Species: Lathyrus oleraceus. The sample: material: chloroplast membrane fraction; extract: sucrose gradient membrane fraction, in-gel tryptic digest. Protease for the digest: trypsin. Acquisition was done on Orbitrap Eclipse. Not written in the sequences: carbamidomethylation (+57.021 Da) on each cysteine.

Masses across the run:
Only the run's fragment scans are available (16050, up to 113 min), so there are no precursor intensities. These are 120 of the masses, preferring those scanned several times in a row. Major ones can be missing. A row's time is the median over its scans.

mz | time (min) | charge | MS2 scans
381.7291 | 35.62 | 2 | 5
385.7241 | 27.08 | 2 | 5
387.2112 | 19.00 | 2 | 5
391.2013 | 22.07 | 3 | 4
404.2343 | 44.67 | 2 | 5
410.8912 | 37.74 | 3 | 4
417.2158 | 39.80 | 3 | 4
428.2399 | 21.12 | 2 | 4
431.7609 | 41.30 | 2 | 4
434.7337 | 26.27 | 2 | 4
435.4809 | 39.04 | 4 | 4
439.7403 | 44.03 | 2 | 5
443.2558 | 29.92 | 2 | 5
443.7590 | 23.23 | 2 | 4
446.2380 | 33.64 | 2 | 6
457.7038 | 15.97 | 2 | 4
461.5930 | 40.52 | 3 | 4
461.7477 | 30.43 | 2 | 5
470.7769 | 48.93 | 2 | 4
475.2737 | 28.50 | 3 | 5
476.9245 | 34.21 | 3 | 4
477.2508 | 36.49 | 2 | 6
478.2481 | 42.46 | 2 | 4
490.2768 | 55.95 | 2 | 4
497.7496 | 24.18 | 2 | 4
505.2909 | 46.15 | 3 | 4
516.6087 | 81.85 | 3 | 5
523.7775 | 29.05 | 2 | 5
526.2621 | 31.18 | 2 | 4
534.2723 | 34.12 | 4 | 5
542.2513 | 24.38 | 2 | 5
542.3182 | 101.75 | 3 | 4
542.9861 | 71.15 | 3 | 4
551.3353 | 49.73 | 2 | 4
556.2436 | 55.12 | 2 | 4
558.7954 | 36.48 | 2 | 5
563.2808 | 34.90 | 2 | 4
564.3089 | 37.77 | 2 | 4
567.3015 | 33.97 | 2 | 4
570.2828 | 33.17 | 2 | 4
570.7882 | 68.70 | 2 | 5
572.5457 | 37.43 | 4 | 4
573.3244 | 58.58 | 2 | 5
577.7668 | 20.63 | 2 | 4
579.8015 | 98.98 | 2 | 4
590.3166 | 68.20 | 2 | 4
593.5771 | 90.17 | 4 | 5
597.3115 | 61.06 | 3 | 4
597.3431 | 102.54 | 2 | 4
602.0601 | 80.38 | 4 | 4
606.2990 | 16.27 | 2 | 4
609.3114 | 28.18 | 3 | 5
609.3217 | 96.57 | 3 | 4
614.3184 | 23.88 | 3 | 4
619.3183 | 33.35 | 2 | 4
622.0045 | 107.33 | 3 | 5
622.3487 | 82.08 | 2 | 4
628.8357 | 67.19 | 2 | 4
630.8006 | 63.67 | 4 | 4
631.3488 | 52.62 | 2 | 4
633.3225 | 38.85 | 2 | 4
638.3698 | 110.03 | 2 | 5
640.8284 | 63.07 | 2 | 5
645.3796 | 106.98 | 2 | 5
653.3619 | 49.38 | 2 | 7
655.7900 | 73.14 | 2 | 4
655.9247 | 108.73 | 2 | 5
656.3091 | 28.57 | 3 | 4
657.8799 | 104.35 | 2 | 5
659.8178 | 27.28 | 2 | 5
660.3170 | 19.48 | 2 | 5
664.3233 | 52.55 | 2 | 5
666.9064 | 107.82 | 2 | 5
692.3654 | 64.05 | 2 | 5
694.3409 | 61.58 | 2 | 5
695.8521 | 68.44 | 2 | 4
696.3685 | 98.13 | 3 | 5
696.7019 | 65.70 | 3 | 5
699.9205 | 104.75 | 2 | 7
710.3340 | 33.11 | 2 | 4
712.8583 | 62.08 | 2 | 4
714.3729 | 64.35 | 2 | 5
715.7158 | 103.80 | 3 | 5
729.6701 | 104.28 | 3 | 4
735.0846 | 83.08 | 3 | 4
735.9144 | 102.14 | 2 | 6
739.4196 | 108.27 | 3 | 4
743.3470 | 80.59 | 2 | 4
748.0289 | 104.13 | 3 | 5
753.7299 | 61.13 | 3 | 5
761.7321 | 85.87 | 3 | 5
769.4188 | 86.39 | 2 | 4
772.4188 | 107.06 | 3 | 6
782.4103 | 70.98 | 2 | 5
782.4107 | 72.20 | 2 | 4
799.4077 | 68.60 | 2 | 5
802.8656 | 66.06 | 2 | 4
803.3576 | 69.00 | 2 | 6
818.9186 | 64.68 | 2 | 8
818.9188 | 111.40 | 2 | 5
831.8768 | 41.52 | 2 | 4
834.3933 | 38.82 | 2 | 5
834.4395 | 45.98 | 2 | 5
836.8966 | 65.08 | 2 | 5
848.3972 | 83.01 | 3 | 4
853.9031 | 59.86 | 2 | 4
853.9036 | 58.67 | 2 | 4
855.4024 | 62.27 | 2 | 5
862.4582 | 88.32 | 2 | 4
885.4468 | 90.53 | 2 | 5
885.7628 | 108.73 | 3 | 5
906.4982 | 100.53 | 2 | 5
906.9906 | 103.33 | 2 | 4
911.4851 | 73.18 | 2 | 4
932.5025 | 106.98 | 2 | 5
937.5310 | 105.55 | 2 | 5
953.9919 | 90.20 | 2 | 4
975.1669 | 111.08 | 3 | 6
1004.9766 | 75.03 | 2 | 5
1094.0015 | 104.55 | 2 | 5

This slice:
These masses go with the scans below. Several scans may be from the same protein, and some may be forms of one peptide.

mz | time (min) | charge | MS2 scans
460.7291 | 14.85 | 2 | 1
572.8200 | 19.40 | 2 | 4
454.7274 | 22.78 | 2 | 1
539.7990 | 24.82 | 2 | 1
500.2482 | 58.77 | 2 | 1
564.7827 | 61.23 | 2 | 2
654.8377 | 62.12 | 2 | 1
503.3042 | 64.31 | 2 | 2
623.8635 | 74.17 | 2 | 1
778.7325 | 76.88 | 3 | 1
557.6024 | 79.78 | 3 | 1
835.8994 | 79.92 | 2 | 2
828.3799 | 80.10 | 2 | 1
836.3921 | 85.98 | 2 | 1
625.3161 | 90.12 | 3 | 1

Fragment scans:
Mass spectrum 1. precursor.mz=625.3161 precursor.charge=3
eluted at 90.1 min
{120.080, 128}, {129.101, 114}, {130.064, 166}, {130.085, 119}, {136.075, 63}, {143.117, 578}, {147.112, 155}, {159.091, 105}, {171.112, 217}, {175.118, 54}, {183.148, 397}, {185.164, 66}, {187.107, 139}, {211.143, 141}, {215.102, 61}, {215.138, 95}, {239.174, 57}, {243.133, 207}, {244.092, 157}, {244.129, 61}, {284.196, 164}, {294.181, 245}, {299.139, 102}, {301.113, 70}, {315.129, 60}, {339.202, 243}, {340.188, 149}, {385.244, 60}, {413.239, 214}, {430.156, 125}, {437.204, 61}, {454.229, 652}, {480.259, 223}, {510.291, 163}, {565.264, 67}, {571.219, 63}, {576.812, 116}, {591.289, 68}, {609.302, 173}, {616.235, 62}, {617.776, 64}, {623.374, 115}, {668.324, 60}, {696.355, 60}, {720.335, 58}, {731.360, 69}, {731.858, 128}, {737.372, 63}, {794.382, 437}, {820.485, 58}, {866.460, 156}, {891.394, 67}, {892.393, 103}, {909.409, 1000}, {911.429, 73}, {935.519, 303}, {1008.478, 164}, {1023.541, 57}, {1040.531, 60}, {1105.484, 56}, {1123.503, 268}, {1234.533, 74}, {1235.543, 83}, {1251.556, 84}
Fragment assignments:
m/z 909.409: y7
m/z 454.229: internal PIQD
m/z 143.117: a2
m/z 794.382: y6
m/z 183.148: internal PI-CO
m/z 1123.503: y9
m/z 294.181: y2
m/z 339.202: internal PIQ
m/z 480.259: y3
m/z 171.112: b2
m/z 413.239: b4
m/z 243.133: internal IE
m/z 609.302: y4
m/z 284.196: b3
m/z 1008.478: y8
m/z 510.291: b5
m/z 244.092: internal QD
m/z 866.460: b8
m/z 147.112: y1
m/z 340.188: internal IEP
m/z 211.143: internal PI
m/z 187.107: internal DV-CO
m/z 120.080: immonium F
m/z 430.156: internal DGQE
m/z 130.085: y1-NH3
m/z 623.374: b6
m/z 129.101: y1-H2O
m/z 159.091: immonium W
m/z 215.138: internal IE-CO
m/z 1251.556: y10
m/z 1235.543: y10-NH3 M+1
m/z 1234.533: y10-NH3
m/z 301.113: internal DGQ
m/z 731.360: y12++
m/z 591.289: y4-H2O
m/z 891.394: y7-H2O
m/z 617.776: y10-NH3++
m/z 215.102: internal DV
m/z 385.244: a4
m/z 315.129: internal GQE
m/z 668.324: internal PIQDVD
m/z 720.335: y5-NH3
m/z 1105.484: y9-H2O
Likeliest peptide: AVIEPIQDVDGQEWFK
Certainty: 0.99

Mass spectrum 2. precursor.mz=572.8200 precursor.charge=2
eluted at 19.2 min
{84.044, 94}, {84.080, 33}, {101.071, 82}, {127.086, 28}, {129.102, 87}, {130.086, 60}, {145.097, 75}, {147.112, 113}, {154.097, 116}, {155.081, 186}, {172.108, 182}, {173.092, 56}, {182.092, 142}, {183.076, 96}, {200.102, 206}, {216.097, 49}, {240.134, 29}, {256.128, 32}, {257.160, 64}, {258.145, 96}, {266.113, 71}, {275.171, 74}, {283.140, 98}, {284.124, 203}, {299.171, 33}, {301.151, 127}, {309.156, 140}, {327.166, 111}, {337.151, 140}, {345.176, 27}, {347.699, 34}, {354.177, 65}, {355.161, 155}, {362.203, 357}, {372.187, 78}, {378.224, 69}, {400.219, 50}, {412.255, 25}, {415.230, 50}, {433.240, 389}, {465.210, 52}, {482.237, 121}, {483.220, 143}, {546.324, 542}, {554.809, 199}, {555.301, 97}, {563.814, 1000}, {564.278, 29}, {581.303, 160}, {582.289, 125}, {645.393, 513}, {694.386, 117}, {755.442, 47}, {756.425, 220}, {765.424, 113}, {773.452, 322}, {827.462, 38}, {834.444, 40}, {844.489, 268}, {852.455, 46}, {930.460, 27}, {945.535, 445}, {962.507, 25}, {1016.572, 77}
Fragment assignments:
m/z 563.814: precursor-H2O++
m/z 546.324: y5
m/z 645.393: y6
m/z 945.535: y9
m/z 433.240: y4
m/z 362.203: y3
m/z 773.452: y7
m/z 844.489: y8
m/z 756.425: y7-NH3
m/z 200.102: b2
m/z 284.124: b3-NH3
m/z 155.081: internal AT-H2O
m/z 172.108: a2
m/z 581.303: b6-H2O
m/z 355.161: b4-NH3
m/z 483.220: b5-NH3
m/z 182.092: b2-H2O
m/z 301.151: b3
m/z 582.289: b6-NH3
m/z 482.237: b5-H2O
m/z 694.386: b7-H2O
m/z 147.112: y1
m/z 765.424: b8-H2O
m/z 283.140: b3-H2O
m/z 183.076: b2-NH3
m/z 258.145: y2-NH3
m/z 84.044: immonium Q-NH3
m/z 129.102: y1-H2O
m/z 101.071: a1
m/z 372.187: b4
m/z 1016.572: y10
m/z 145.097: internal AT-CO
m/z 275.171: y2
m/z 378.224: y7-H2O++
m/z 354.177: b4-H2O
m/z 257.160: y2-H2O
m/z 130.086: y1-NH3
m/z 173.092: internal AT
m/z 400.219: internal TAQV
m/z 415.230: y4-H2O
m/z 216.097: internal SQ
m/z 755.442: y7-H2O
m/z 852.455: b9-H2O
m/z 827.462: y8-NH3
m/z 299.171: internal AQV
m/z 84.080: immonium K-NH3
m/z 345.176: y3-NH3
m/z 412.255: internal AQVL
Likeliest peptide: QATAQVLASQK
Certainty: 0.99

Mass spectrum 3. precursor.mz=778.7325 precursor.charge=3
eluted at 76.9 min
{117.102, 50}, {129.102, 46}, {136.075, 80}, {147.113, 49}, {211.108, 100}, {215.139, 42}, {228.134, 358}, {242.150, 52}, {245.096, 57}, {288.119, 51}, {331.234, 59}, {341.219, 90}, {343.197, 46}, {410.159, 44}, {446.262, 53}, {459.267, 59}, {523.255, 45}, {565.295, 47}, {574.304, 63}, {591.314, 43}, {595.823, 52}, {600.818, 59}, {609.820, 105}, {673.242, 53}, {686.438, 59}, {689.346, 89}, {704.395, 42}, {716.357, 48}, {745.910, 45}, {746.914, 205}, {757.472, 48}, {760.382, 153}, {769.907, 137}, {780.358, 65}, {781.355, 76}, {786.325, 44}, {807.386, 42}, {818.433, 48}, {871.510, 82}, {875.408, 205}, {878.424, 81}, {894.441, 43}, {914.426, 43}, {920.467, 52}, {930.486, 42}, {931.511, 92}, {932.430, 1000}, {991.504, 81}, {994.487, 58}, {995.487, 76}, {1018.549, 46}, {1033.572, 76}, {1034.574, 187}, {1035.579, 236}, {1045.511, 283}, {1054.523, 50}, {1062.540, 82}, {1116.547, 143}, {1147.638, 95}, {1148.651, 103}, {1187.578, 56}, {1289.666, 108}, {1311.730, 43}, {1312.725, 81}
Fragment assignments:
m/z 932.430: y9
m/z 228.134: b2
m/z 1045.511: y10
m/z 875.408: y8
m/z 760.382: y7
m/z 1116.547: y11
m/z 1289.666: b12
m/z 609.820: b11++
m/z 211.108: b2-NH3
m/z 931.511: b8
m/z 341.219: b3
m/z 689.346: y6
m/z 136.075: immonium Y
m/z 574.304: b10++
m/z 331.234: y3
m/z 600.818: b11-H2O++
m/z 1187.578: y12
m/z 446.262: y4
m/z 242.150: internal QL
m/z 288.119: internal SEA
m/z 147.113: y1
m/z 818.433: b7
m/z 565.295: b10-H2O++
m/z 129.102: y1-H2O
m/z 1018.549: b9
m/z 523.255: y10++
m/z 914.426: y9-H2O
Likeliest peptide: VQLADKYLSEAALGDANEDAIK
Certainty: 0.99

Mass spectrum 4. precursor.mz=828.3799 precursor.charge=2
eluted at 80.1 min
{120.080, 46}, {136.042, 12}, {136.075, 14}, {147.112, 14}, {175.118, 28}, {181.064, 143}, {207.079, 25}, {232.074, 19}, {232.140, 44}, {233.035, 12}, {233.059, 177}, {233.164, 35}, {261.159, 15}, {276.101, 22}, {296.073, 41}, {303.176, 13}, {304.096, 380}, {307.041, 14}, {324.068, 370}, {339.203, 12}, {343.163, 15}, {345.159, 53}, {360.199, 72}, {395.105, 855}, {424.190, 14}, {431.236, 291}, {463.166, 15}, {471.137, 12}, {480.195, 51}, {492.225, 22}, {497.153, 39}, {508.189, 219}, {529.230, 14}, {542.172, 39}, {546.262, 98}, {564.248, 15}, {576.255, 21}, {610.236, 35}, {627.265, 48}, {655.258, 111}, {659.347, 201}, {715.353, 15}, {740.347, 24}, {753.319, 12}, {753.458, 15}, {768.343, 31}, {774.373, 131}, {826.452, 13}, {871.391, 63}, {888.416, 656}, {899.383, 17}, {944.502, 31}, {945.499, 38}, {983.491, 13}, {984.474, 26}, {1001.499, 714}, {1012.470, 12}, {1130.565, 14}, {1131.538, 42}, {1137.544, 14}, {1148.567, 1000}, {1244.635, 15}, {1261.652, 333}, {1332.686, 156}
Fragment assignments:
m/z 1148.567: y11
m/z 395.105: b3
m/z 1001.499: y10
m/z 888.416: y9
m/z 324.068: b2
m/z 1261.652: y12
m/z 431.236: y5
m/z 508.189: b4
m/z 659.347: y7
m/z 1332.686: y13
m/z 774.373: y8
m/z 655.258: b5
m/z 546.262: y6
m/z 360.199: y4
m/z 871.391: y9-NH3
m/z 345.159: internal CAL
m/z 480.195: a4
m/z 627.265: a5
m/z 120.080: immonium F
m/z 232.140: y2
m/z 1131.538: y11-NH3
m/z 296.073: a2
m/z 233.164: internal LF-CO
m/z 768.343: b6
m/z 175.118: y1
m/z 984.474: y10-NH3
m/z 740.347: a6
m/z 492.225: internal CALF
m/z 232.074: internal CA
m/z 343.163: internal IND
m/z 261.159: internal LF
m/z 1244.635: y12-NH3
m/z 1130.565: y11-H2O
m/z 529.230: y6-NH3
m/z 303.176: y3
m/z 983.491: y10-H2O
m/z 136.042: a1
Likeliest peptide: M[Dioxidation]CALFINDLDAGAGR
Certainty: 0.90

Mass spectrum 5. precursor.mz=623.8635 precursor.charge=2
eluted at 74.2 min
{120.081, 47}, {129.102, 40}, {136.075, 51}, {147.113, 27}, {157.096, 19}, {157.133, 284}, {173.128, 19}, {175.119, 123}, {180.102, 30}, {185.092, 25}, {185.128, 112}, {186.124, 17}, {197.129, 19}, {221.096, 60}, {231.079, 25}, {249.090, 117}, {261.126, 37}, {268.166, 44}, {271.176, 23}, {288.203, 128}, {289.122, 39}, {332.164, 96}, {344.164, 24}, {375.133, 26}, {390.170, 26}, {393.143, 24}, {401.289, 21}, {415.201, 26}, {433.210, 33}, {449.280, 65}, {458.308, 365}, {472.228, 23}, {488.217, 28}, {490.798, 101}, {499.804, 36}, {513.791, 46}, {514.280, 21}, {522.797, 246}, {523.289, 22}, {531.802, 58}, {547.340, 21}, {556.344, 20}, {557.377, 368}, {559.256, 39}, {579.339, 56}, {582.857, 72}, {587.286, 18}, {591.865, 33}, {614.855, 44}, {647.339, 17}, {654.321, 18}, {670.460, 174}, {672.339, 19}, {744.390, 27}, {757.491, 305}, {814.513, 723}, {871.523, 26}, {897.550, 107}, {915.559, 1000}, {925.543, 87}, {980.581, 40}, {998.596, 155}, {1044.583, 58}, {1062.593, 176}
Fragment assignments:
m/z 915.559: y9
m/z 814.513: y8
m/z 557.377: y5
m/z 458.308: y4
m/z 757.491: y7
m/z 157.133: a2
m/z 522.797: y10-H2O++
m/z 1062.593: y10
m/z 670.460: y6
m/z 998.596: y10-CH4SO
m/z 288.203: y2
m/z 175.119: y1
m/z 249.090: internal M[Oxidation]T
m/z 185.128: b2
m/z 897.550: y9-H2O
m/z 332.164: b3
m/z 449.280: y9-H2O++
m/z 221.096: internal M[Oxidation]T-CO
m/z 531.802: y10++
m/z 1044.583: y10-H2O
m/z 579.339: y11-H2O++
m/z 614.855: precursor-H2O++
m/z 268.166: b3-CH4SO
m/z 129.102: internal VG-CO
m/z 559.256: b6-H2O
m/z 261.126: internal LM[Oxidation]
m/z 499.804: y10-CH4SO++
m/z 433.210: b4
m/z 591.865: precursor-CH4SO++
m/z 415.201: b4-H2O
m/z 231.079: internal M[Oxidation]T-H2O
m/z 393.143: internal M[Oxidation]TGS
m/z 271.176: y2-NH3
m/z 523.289: y10-NH3++
m/z 401.289: y3
m/z 672.339: b7-H2O
m/z 157.096: internal VG
Likeliest peptide: ALM[Oxidation]TGSIVGIIR
Certainty: 0.99

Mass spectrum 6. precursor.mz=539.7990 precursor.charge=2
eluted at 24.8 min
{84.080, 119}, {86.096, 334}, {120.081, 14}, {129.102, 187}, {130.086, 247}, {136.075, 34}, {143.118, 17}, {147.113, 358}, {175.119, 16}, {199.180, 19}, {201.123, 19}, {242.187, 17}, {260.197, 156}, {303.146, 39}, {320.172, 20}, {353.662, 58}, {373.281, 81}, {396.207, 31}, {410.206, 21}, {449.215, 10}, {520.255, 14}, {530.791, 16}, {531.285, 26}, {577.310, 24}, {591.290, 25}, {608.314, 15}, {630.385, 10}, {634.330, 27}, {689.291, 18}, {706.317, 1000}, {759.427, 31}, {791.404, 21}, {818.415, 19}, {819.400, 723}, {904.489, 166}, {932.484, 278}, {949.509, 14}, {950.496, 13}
Fragment assignments:
m/z 706.317: b6
m/z 819.400: b7
m/z 147.113: y1
m/z 86.096: immonium L/I
m/z 932.484: b8
m/z 130.086: y1-NH3
m/z 129.102: y1-H2O
m/z 904.489: a8
m/z 260.197: y2
m/z 84.080: immonium K-NH3
m/z 373.281: y3
m/z 353.662: b6++
m/z 303.146: b2-NH3
m/z 136.075: immonium Y
m/z 759.427: y7
m/z 531.285: precursor-NH3++
m/z 591.290: b5
m/z 791.404: a7
m/z 410.206: b7++
m/z 320.172: b2
m/z 689.291: b6-NH3
m/z 242.187: y2-H2O
m/z 530.791: precursor-H2O++
m/z 520.255: b4
m/z 449.215: b3
m/z 630.385: y6
Likeliest peptide: YREAADIIK
Certainty: 0.99

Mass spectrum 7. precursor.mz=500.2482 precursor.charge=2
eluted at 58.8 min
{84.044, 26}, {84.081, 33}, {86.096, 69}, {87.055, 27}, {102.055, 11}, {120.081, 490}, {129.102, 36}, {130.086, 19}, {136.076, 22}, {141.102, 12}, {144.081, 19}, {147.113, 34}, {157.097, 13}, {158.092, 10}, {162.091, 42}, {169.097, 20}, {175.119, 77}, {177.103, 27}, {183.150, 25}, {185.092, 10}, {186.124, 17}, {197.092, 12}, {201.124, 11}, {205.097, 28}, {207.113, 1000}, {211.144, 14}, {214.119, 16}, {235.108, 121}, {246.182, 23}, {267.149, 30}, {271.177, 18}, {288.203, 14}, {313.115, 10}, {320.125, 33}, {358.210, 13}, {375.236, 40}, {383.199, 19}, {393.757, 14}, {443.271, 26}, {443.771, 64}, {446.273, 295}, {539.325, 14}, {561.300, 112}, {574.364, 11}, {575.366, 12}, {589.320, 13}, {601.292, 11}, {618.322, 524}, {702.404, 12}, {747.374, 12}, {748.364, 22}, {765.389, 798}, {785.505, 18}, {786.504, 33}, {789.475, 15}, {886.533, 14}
Fragment assignments:
m/z 207.113: a2
m/z 765.389: y7
m/z 618.322: y6
m/z 120.081: immonium F
m/z 446.273: y4
m/z 235.108: b2
m/z 561.300: y5
m/z 175.119: y1
m/z 86.096: immonium L/I
m/z 375.236: y3
m/z 320.125: internal FGD
m/z 205.097: internal FG
m/z 177.103: internal FG-CO
m/z 748.364: y7-NH3
m/z 383.199: y7++
m/z 271.177: y2-NH3
m/z 288.203: y2
m/z 358.210: y3-NH3
m/z 747.374: y7-H2O
m/z 601.292: y6-NH3
m/z 201.124: internal SI
m/z 158.092: y1-NH3
Likeliest peptide: SFFGDASIR
Certainty: 0.99

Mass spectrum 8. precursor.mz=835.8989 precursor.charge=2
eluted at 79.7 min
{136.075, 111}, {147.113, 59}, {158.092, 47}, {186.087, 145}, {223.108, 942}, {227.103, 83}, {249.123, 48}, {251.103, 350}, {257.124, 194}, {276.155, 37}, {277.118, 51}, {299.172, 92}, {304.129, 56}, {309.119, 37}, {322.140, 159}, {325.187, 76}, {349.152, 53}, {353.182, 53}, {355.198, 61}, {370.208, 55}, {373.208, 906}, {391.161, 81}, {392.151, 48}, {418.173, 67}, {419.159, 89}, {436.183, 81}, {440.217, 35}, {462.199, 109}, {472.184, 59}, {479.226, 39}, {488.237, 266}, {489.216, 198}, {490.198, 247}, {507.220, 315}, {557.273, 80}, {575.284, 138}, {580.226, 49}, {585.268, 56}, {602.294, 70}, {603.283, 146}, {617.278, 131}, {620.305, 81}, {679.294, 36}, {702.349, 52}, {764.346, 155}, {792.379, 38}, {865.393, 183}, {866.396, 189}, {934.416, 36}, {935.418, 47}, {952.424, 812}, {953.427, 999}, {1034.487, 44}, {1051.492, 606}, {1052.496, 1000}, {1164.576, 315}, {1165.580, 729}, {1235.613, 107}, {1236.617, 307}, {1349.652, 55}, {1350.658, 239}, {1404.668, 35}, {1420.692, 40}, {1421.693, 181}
Fragment assignments:
m/z 223.108: a2
m/z 373.208: y3
m/z 952.424: y8
m/z 1051.492: y9
m/z 251.103: b2
m/z 507.220: b5
m/z 1164.576: y10
m/z 488.237: y4
m/z 490.198: b5-NH3
m/z 257.124: internal ANA
m/z 866.396: y7 M+1
m/z 865.393: y7
m/z 322.140: b3
m/z 764.346: y6
m/z 603.283: b6-NH3
m/z 186.087: internal AN
m/z 617.278: y5
m/z 136.075: immonium Y
m/z 1235.613: y11
m/z 299.172: internal NAL
m/z 419.159: b4-NH3
m/z 227.103: internal PE
m/z 620.305: b6
m/z 436.183: b4
m/z 602.294: b6-H2O
m/z 418.173: b4-H2O
m/z 355.198: y3-H2O
m/z 147.113: y1
m/z 304.129: b3-H2O
m/z 1349.652: y12
m/z 370.208: internal ANAL
m/z 349.152: internal YAN
m/z 702.349: b7-NH3
m/z 277.118: internal FE
m/z 249.123: internal TF
m/z 158.092: internal AN-CO
m/z 1420.692: y13
m/z 479.226: a5
m/z 792.379: y14++
m/z 276.155: y2
m/z 934.416: y8-H2O
Likeliest peptide: SYANALVSTFEDPEK
Certainty: 0.99

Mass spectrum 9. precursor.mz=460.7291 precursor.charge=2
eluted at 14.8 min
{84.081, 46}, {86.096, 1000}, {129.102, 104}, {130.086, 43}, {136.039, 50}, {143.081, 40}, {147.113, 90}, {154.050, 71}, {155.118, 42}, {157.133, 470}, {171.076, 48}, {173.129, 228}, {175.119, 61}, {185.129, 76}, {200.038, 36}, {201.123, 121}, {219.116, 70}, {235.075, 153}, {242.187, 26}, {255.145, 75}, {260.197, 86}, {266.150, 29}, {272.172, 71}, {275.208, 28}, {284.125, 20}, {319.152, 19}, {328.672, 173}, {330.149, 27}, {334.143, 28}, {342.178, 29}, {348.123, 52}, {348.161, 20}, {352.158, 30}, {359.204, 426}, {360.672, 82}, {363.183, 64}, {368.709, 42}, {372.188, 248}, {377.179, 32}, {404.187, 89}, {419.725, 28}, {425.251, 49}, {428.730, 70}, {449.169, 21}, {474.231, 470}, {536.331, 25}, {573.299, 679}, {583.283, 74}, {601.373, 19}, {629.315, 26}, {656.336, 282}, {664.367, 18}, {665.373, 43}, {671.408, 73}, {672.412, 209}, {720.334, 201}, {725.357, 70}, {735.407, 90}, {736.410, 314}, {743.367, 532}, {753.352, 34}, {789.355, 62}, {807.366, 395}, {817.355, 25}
Fragment assignments:
m/z 86.096: immonium L/I
m/z 573.299: y5
m/z 743.367: y7-CH4SO
m/z 474.231: y4
m/z 359.204: y3
m/z 807.366: y7
m/z 656.336: y6-CH4SO
m/z 372.188: y7-CH4SO++
m/z 173.129: a2
m/z 720.334: y6
m/z 328.672: y6-CH4SO++
m/z 235.075: internal SM[Oxidation]
m/z 201.123: b2
m/z 404.187: y7++
m/z 360.672: y6++
m/z 255.145: y2-NH3
m/z 272.172: y2
m/z 428.730: precursor-CH4SO++
m/z 789.355: y7-H2O
m/z 175.119: y1
m/z 352.158: y6-NH3++
m/z 342.178: y3-NH3
m/z 334.143: internal SM[Oxidation]V
m/z 330.149: b3-H2O
m/z 449.169: internal SM[Oxidation]VD
m/z 348.161: b3
Likeliest peptide: ISM[Oxidation]VDSPR
Certainty: 0.99

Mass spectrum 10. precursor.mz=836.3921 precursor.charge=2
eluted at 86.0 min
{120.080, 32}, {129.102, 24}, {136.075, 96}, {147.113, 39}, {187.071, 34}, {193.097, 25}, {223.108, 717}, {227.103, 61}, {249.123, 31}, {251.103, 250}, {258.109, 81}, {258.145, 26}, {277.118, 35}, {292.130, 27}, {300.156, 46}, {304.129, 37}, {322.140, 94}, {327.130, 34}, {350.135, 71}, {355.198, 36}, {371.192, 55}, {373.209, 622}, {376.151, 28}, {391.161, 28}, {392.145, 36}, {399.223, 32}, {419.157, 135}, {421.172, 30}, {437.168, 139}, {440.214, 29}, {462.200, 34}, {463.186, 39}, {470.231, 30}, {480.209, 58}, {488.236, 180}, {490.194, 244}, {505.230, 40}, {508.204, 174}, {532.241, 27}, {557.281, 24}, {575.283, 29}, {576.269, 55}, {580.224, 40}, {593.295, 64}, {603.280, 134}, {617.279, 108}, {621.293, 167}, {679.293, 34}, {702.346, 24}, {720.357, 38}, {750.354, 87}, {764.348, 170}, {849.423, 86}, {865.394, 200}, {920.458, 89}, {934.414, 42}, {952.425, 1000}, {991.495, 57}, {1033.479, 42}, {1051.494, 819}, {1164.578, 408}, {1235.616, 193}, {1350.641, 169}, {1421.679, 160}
Compared with scan 8, the neutral mass is about 0.99 Da heavier. Recurring here: that scan's y4, y5, y6, y7, y8, y9, y10 and y11. Moved by the same mass: that scan's b4 to 437.168, b5 to 508.204, b6 to 621.293, y12 to 1350.641, y13 to 1421.679.
Fragment assignments:
m/z 952.425: y8
m/z 1051.494: y9
m/z 223.108: a2
m/z 373.209: y3
m/z 1164.578: y10
m/z 251.103: b2
m/z 490.194: b5-H2O
m/z 865.394: y7
m/z 1235.616: y11
m/z 488.236: y4
m/z 508.204: b5
m/z 764.348: y6
m/z 1350.641: y12
m/z 621.293: b6
m/z 1421.679: y13
m/z 437.168: b4
m/z 419.157: b4-H2O
m/z 603.280: b6-H2O
m/z 617.279: y5
m/z 136.075: immonium Y
m/z 322.140: b3
m/z 258.109: internal AN[Deamidated]A
m/z 350.135: internal YAN[Deamidated]
m/z 593.295: a6
m/z 227.103: internal PE
m/z 480.209: a5
m/z 371.192: internal AN[Deamidated]AL
m/z 300.156: internal N[Deamidated]AL
m/z 934.414: y8-H2O
m/z 1033.479: y9-H2O
m/z 147.113: y1
m/z 720.357: b7
m/z 304.129: b3-H2O
m/z 392.145: internal FED
m/z 355.198: y3-H2O
m/z 277.118: internal FE
m/z 187.071: internal AN[Deamidated]
m/z 120.080: immonium F
m/z 399.223: internal N[Deamidated]ALV
m/z 249.123: internal TF
m/z 421.172: internal YAN[Deamidated]A
m/z 258.145: y2-H2O
m/z 129.102: y1-H2O
m/z 702.346: b7-H2O
Likeliest peptide: SYAN[Deamidated]ALVSTFEDPEK
Certainty: 0.99

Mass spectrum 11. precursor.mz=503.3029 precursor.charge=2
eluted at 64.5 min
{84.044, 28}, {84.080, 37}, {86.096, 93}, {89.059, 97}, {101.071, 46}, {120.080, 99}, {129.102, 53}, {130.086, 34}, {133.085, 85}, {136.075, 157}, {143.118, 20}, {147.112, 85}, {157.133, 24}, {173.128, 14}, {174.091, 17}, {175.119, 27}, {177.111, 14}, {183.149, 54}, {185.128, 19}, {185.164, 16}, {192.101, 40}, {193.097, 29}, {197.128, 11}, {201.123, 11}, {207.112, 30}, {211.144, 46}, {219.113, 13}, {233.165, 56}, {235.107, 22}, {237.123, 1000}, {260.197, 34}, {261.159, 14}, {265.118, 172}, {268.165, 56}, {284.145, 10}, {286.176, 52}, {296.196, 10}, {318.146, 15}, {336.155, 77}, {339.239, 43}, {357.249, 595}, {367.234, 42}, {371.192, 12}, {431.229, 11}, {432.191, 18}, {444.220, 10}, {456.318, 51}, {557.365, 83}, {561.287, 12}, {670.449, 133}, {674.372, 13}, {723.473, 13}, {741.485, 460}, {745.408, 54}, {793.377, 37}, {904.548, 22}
Fragment assignments:
m/z 237.123: a2
m/z 357.249: y3
m/z 741.485: y7
m/z 265.118: b2
m/z 136.075: immonium Y
m/z 670.449: y6
m/z 86.096: immonium L/I
m/z 147.112: y1
m/z 557.365: y5
m/z 336.155: b3
m/z 268.165: internal ALT-H2O
m/z 183.149: internal PL-CO
m/z 129.102: y1-H2O
m/z 286.176: internal ALT
m/z 456.318: y4
m/z 211.144: internal PL
m/z 339.239: y3-H2O
m/z 84.080: immonium K-NH3
m/z 130.086: y1-NH3
m/z 260.197: y2
m/z 207.112: internal YA-CO
m/z 157.133: internal AL-CO
m/z 235.107: internal YA
m/z 904.548: y8
m/z 185.128: internal AL
m/z 318.146: b3-H2O
m/z 173.128: internal TV-CO
m/z 723.473: y7-H2O
m/z 431.229: b4-H2O
m/z 201.123: internal TV
m/z 197.128: internal VP
Likeliest peptide: TYALTVPLK
Certainty: 0.99

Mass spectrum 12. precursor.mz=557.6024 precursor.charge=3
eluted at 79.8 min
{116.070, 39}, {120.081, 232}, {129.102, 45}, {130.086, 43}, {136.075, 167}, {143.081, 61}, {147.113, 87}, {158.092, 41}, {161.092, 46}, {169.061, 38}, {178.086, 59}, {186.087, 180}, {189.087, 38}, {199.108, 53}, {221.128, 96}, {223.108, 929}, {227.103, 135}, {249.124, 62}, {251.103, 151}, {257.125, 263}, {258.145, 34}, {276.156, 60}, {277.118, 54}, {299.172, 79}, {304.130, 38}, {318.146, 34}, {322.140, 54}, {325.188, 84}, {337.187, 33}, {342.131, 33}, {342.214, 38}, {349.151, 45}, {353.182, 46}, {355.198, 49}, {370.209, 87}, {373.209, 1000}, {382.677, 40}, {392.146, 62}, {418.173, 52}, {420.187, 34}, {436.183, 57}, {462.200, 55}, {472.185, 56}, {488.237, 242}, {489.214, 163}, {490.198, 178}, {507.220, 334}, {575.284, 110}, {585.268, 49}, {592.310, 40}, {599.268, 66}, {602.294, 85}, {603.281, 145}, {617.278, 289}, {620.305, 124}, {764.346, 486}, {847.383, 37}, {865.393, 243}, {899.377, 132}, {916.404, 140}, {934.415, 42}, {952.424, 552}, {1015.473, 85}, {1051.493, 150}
The same neutral mass as scan 8, in a different charge state and at about the same time. Recurring here: scan 8's y2, y3, y4, y5, y6, y7, y8 and y9.
Fragment assignments:
m/z 373.209: y3
m/z 223.108: a2
m/z 952.424: y8
m/z 764.346: y6
m/z 507.220: b5
m/z 617.278: y5
m/z 257.125: internal ANA
m/z 865.393: y7
m/z 488.237: y4
m/z 120.081: immonium F
m/z 186.087: internal AN
m/z 490.198: b5-NH3
m/z 136.075: immonium Y
m/z 489.214: b5-H2O
m/z 251.103: b2
m/z 1051.493: y9
m/z 603.281: b6-NH3
m/z 227.103: internal PE
m/z 620.305: b6
m/z 221.128: internal TF-CO
m/z 370.209: internal ANAL
m/z 147.113: y1
m/z 602.294: b6-H2O
m/z 299.172: internal NAL
m/z 599.268: y5-H2O
m/z 249.124: internal TF
m/z 392.146: internal FED
m/z 276.156: y2
m/z 436.183: b4
m/z 322.140: b3
m/z 277.118: internal FE
m/z 199.108: internal PE-CO
m/z 418.173: b4-H2O
m/z 355.198: y3-H2O
m/z 161.092: internal ST-CO
m/z 129.102: y1-H2O
m/z 349.151: internal YAN
m/z 130.086: y1-NH3
m/z 934.415: y8-H2O
m/z 158.092: internal AN-CO
m/z 382.677: y6++
m/z 592.310: a6
m/z 304.130: b3-H2O
m/z 189.087: internal ST
m/z 847.383: y7-H2O
m/z 420.187: internal YANA
m/z 258.145: y2-H2O
m/z 342.131: internal EDP
Likeliest peptide: SYANALVSTFEDPEK
Certainty: 0.99

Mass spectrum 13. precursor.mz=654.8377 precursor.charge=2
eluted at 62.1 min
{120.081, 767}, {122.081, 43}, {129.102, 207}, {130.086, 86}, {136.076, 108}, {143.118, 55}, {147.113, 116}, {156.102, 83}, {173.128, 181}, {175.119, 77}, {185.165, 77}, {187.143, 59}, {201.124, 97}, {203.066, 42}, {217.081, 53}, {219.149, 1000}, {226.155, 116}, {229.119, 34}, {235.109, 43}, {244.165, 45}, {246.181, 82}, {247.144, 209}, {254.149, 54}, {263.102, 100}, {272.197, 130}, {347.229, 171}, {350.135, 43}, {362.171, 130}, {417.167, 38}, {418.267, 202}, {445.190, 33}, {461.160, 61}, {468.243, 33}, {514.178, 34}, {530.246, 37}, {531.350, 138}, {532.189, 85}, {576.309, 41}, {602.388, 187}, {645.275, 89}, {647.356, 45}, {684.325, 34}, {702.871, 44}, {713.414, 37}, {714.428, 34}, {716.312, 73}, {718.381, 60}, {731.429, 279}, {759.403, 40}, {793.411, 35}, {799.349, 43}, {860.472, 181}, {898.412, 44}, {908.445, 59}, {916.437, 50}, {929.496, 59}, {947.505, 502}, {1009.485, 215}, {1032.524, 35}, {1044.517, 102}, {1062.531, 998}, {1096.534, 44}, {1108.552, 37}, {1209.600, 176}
Fragment assignments:
m/z 219.149: a2
m/z 1062.531: y10
m/z 120.081: immonium F
m/z 947.505: y9
m/z 731.429: y7
m/z 247.144: b2
m/z 129.102: y1-H2O
m/z 418.267: y4
m/z 602.388: y6
m/z 173.128: internal TV-CO
m/z 860.472: y8
m/z 1209.600: y11
m/z 347.229: y3
m/z 531.350: y5
m/z 362.171: b3
m/z 147.113: y1
m/z 1044.517: y10-H2O
m/z 263.102: internal FD
m/z 201.124: internal TV
m/z 130.086: y1-NH3
m/z 246.181: y2
m/z 929.496: y9-H2O
m/z 217.081: internal SE
m/z 235.109: internal FD-CO
m/z 350.135: internal FDS
m/z 203.066: internal DS
m/z 713.414: y7-H2O
Likeliest peptide: VFDSEEALATVK
Certainty: 0.99

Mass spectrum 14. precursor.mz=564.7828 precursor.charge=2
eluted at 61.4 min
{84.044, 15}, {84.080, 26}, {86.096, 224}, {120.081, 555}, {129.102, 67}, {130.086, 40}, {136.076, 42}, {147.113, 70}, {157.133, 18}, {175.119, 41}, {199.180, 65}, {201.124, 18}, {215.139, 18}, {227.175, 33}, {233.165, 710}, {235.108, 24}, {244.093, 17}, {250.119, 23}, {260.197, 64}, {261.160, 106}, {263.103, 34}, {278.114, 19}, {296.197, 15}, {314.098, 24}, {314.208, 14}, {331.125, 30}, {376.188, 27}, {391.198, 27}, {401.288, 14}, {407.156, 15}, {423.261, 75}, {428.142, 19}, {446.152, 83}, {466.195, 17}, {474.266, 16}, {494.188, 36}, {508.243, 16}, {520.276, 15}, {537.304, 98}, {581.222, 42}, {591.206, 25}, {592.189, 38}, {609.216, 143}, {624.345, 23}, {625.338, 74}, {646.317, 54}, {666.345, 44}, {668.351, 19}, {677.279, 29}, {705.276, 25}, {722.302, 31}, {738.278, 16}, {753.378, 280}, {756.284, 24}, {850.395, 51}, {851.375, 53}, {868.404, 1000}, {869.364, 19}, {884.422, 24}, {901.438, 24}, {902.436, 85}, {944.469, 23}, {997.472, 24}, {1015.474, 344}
Fragment assignments:
m/z 868.404: y7
m/z 233.165: a2
m/z 120.081: immonium F
m/z 1015.474: y8
m/z 753.378: y6
m/z 86.096: immonium L/I
m/z 261.160: b2
m/z 537.304: y4
m/z 446.152: internal DSEN
m/z 423.261: y3
m/z 147.113: y1
m/z 129.102: y1-H2O
m/z 260.197: y2
m/z 851.375: y7-NH3
m/z 850.395: y7-H2O
m/z 666.345: y5
m/z 136.076: immonium Y
m/z 130.086: y1-NH3
m/z 494.188: internal SENY
m/z 263.103: internal FD
m/z 331.125: internal SEN
m/z 376.188: b3
m/z 391.198: internal NYL
m/z 84.080: immonium K-NH3
m/z 997.472: y8-H2O
m/z 235.108: internal FD-CO
m/z 250.119: internal NY-CO
m/z 869.364: b7
m/z 278.114: internal NY
m/z 244.093: internal EN
m/z 508.243: y8++
m/z 407.156: internal ENY
m/z 520.276: y4-NH3
m/z 84.044: immonium E-H2O
Likeliest peptide: LFDSENYLK
Certainty: 0.99

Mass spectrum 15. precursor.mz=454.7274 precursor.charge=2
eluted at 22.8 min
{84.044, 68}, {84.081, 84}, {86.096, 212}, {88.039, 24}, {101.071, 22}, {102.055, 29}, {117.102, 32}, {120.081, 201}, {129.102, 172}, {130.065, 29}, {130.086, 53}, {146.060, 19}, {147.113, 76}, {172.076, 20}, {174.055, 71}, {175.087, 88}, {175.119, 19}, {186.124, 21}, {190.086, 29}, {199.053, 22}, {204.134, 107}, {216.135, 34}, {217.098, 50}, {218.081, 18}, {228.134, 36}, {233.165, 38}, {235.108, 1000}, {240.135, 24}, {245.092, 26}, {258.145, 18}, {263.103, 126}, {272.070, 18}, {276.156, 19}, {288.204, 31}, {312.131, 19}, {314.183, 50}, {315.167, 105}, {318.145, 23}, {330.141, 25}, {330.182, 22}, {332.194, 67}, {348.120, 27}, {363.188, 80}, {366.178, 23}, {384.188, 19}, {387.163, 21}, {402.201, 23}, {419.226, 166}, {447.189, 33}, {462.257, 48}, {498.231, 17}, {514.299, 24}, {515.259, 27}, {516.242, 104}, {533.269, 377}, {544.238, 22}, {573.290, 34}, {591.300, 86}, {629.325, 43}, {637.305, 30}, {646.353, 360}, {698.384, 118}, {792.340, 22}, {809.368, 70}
Fragment assignments:
m/z 235.108: a2
m/z 533.269: y5
m/z 646.353: y6
m/z 86.096: immonium L/I
m/z 120.081: immonium F
m/z 129.102: y1-H2O
m/z 419.226: y4
m/z 263.103: b2
m/z 204.134: y2
m/z 315.167: y3-NH3
m/z 516.242: y5-NH3
m/z 84.081: immonium K-NH3
m/z 147.113: y1
m/z 84.044: immonium Q-NH3
m/z 332.194: y3
m/z 130.086: y1-NH3
m/z 314.183: y3-H2O
m/z 629.325: y6-NH3
m/z 228.134: internal IN
m/z 515.259: y5-H2O
m/z 245.092: b2-H2O
m/z 330.141: internal NSQ
m/z 88.039: a1
m/z 402.201: y4-NH3
m/z 101.071: immonium Q
m/z 387.163: internal NSQG
m/z 186.124: y2-H2O
m/z 312.131: internal NSQ-H2O
Likeliest peptide: DFINSQGK
Certainty: 0.99

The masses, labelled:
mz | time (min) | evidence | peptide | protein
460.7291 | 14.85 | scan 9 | ISM[Oxidation]VDSPR | Uncharacterized protein (A0A9D5AUG2)
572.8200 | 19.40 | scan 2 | QATAQVLASQK | VIPP1
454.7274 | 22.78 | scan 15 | DFINSQGK | Uncharacterized protein (A0A9D5AUG2)
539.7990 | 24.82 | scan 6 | YREAADIIK | Ribulose bisphosphate carboxylase/oxygenase activase, chloroplastic (A0A9D5AH20)
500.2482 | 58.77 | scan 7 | SFFGDASIR | Aldehyde dehydrogenase (A0A9D4W286)
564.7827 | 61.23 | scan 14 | LFDSENYLK | Uncharacterized protein (A0A9D5AUG2)
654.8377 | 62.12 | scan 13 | VFDSEEALATVK | Aldehyde dehydrogenase (A0A9D4W286)
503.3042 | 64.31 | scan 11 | TYALTVPLK | Uncharacterized protein (A0A9D5AUG2)
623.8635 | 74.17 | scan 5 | ALM[Oxidation]TGSIVGIIR | Aldehyde dehydrogenase (A0A9D4W286)
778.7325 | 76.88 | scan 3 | VQLADKYLSEAALGDANEDAIK | Ribulose bisphosphate carboxylase/oxygenase activase, chloroplastic (A0A9D5AH20)
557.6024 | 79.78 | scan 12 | SYANALVSTFEDPEK | VIPP1
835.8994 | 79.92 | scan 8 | SYANALVSTFEDPEK | VIPP1
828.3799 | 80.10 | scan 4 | M[Dioxidation]CALFINDLDAGAGR | Ribulose bisphosphate carboxylase/oxygenase activase, chloroplastic (A0A9D5AH20)
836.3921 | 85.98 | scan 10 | SYAN[Deamidated]ALVSTFEDPEK | VIPP1
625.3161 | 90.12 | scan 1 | AVIEPIQDVDGQEWFK | Uncharacterized protein (A0A9D5AUG2)

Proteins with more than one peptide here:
- Scans 1, 9, 11, 14 and 15: 5 peptides of Uncharacterized protein (KIW84_043268, A0A9D5AUG2). These scans cover residues 154-162, 177-184, 237-252, 318-325 and 368-376 of its 551 residues.
- Scans 2, 8, 10 and 12: 2 peptides of Membrane-associated protein VIPP1, chloroplastic (VIPP1, Q03943). These scans cover residues 73-87 and 105-115 of its 323 residues.
- Scans 3, 4 and 6: 3 peptides of Ribulose bisphosphate carboxylase/oxygenase activase, chloroplastic (KIW84_053606, A0A9D5AH20). These scans cover residues 302-310, 314-328 and 502-523 of its 527 residues.
- Scans 5, 7 and 13: 3 peptides of Aldehyde dehydrogenase (KIW84_061168, A0A9D4W286). These scans cover residues 10-21, 451-459 and 473-484 of its 490 residues.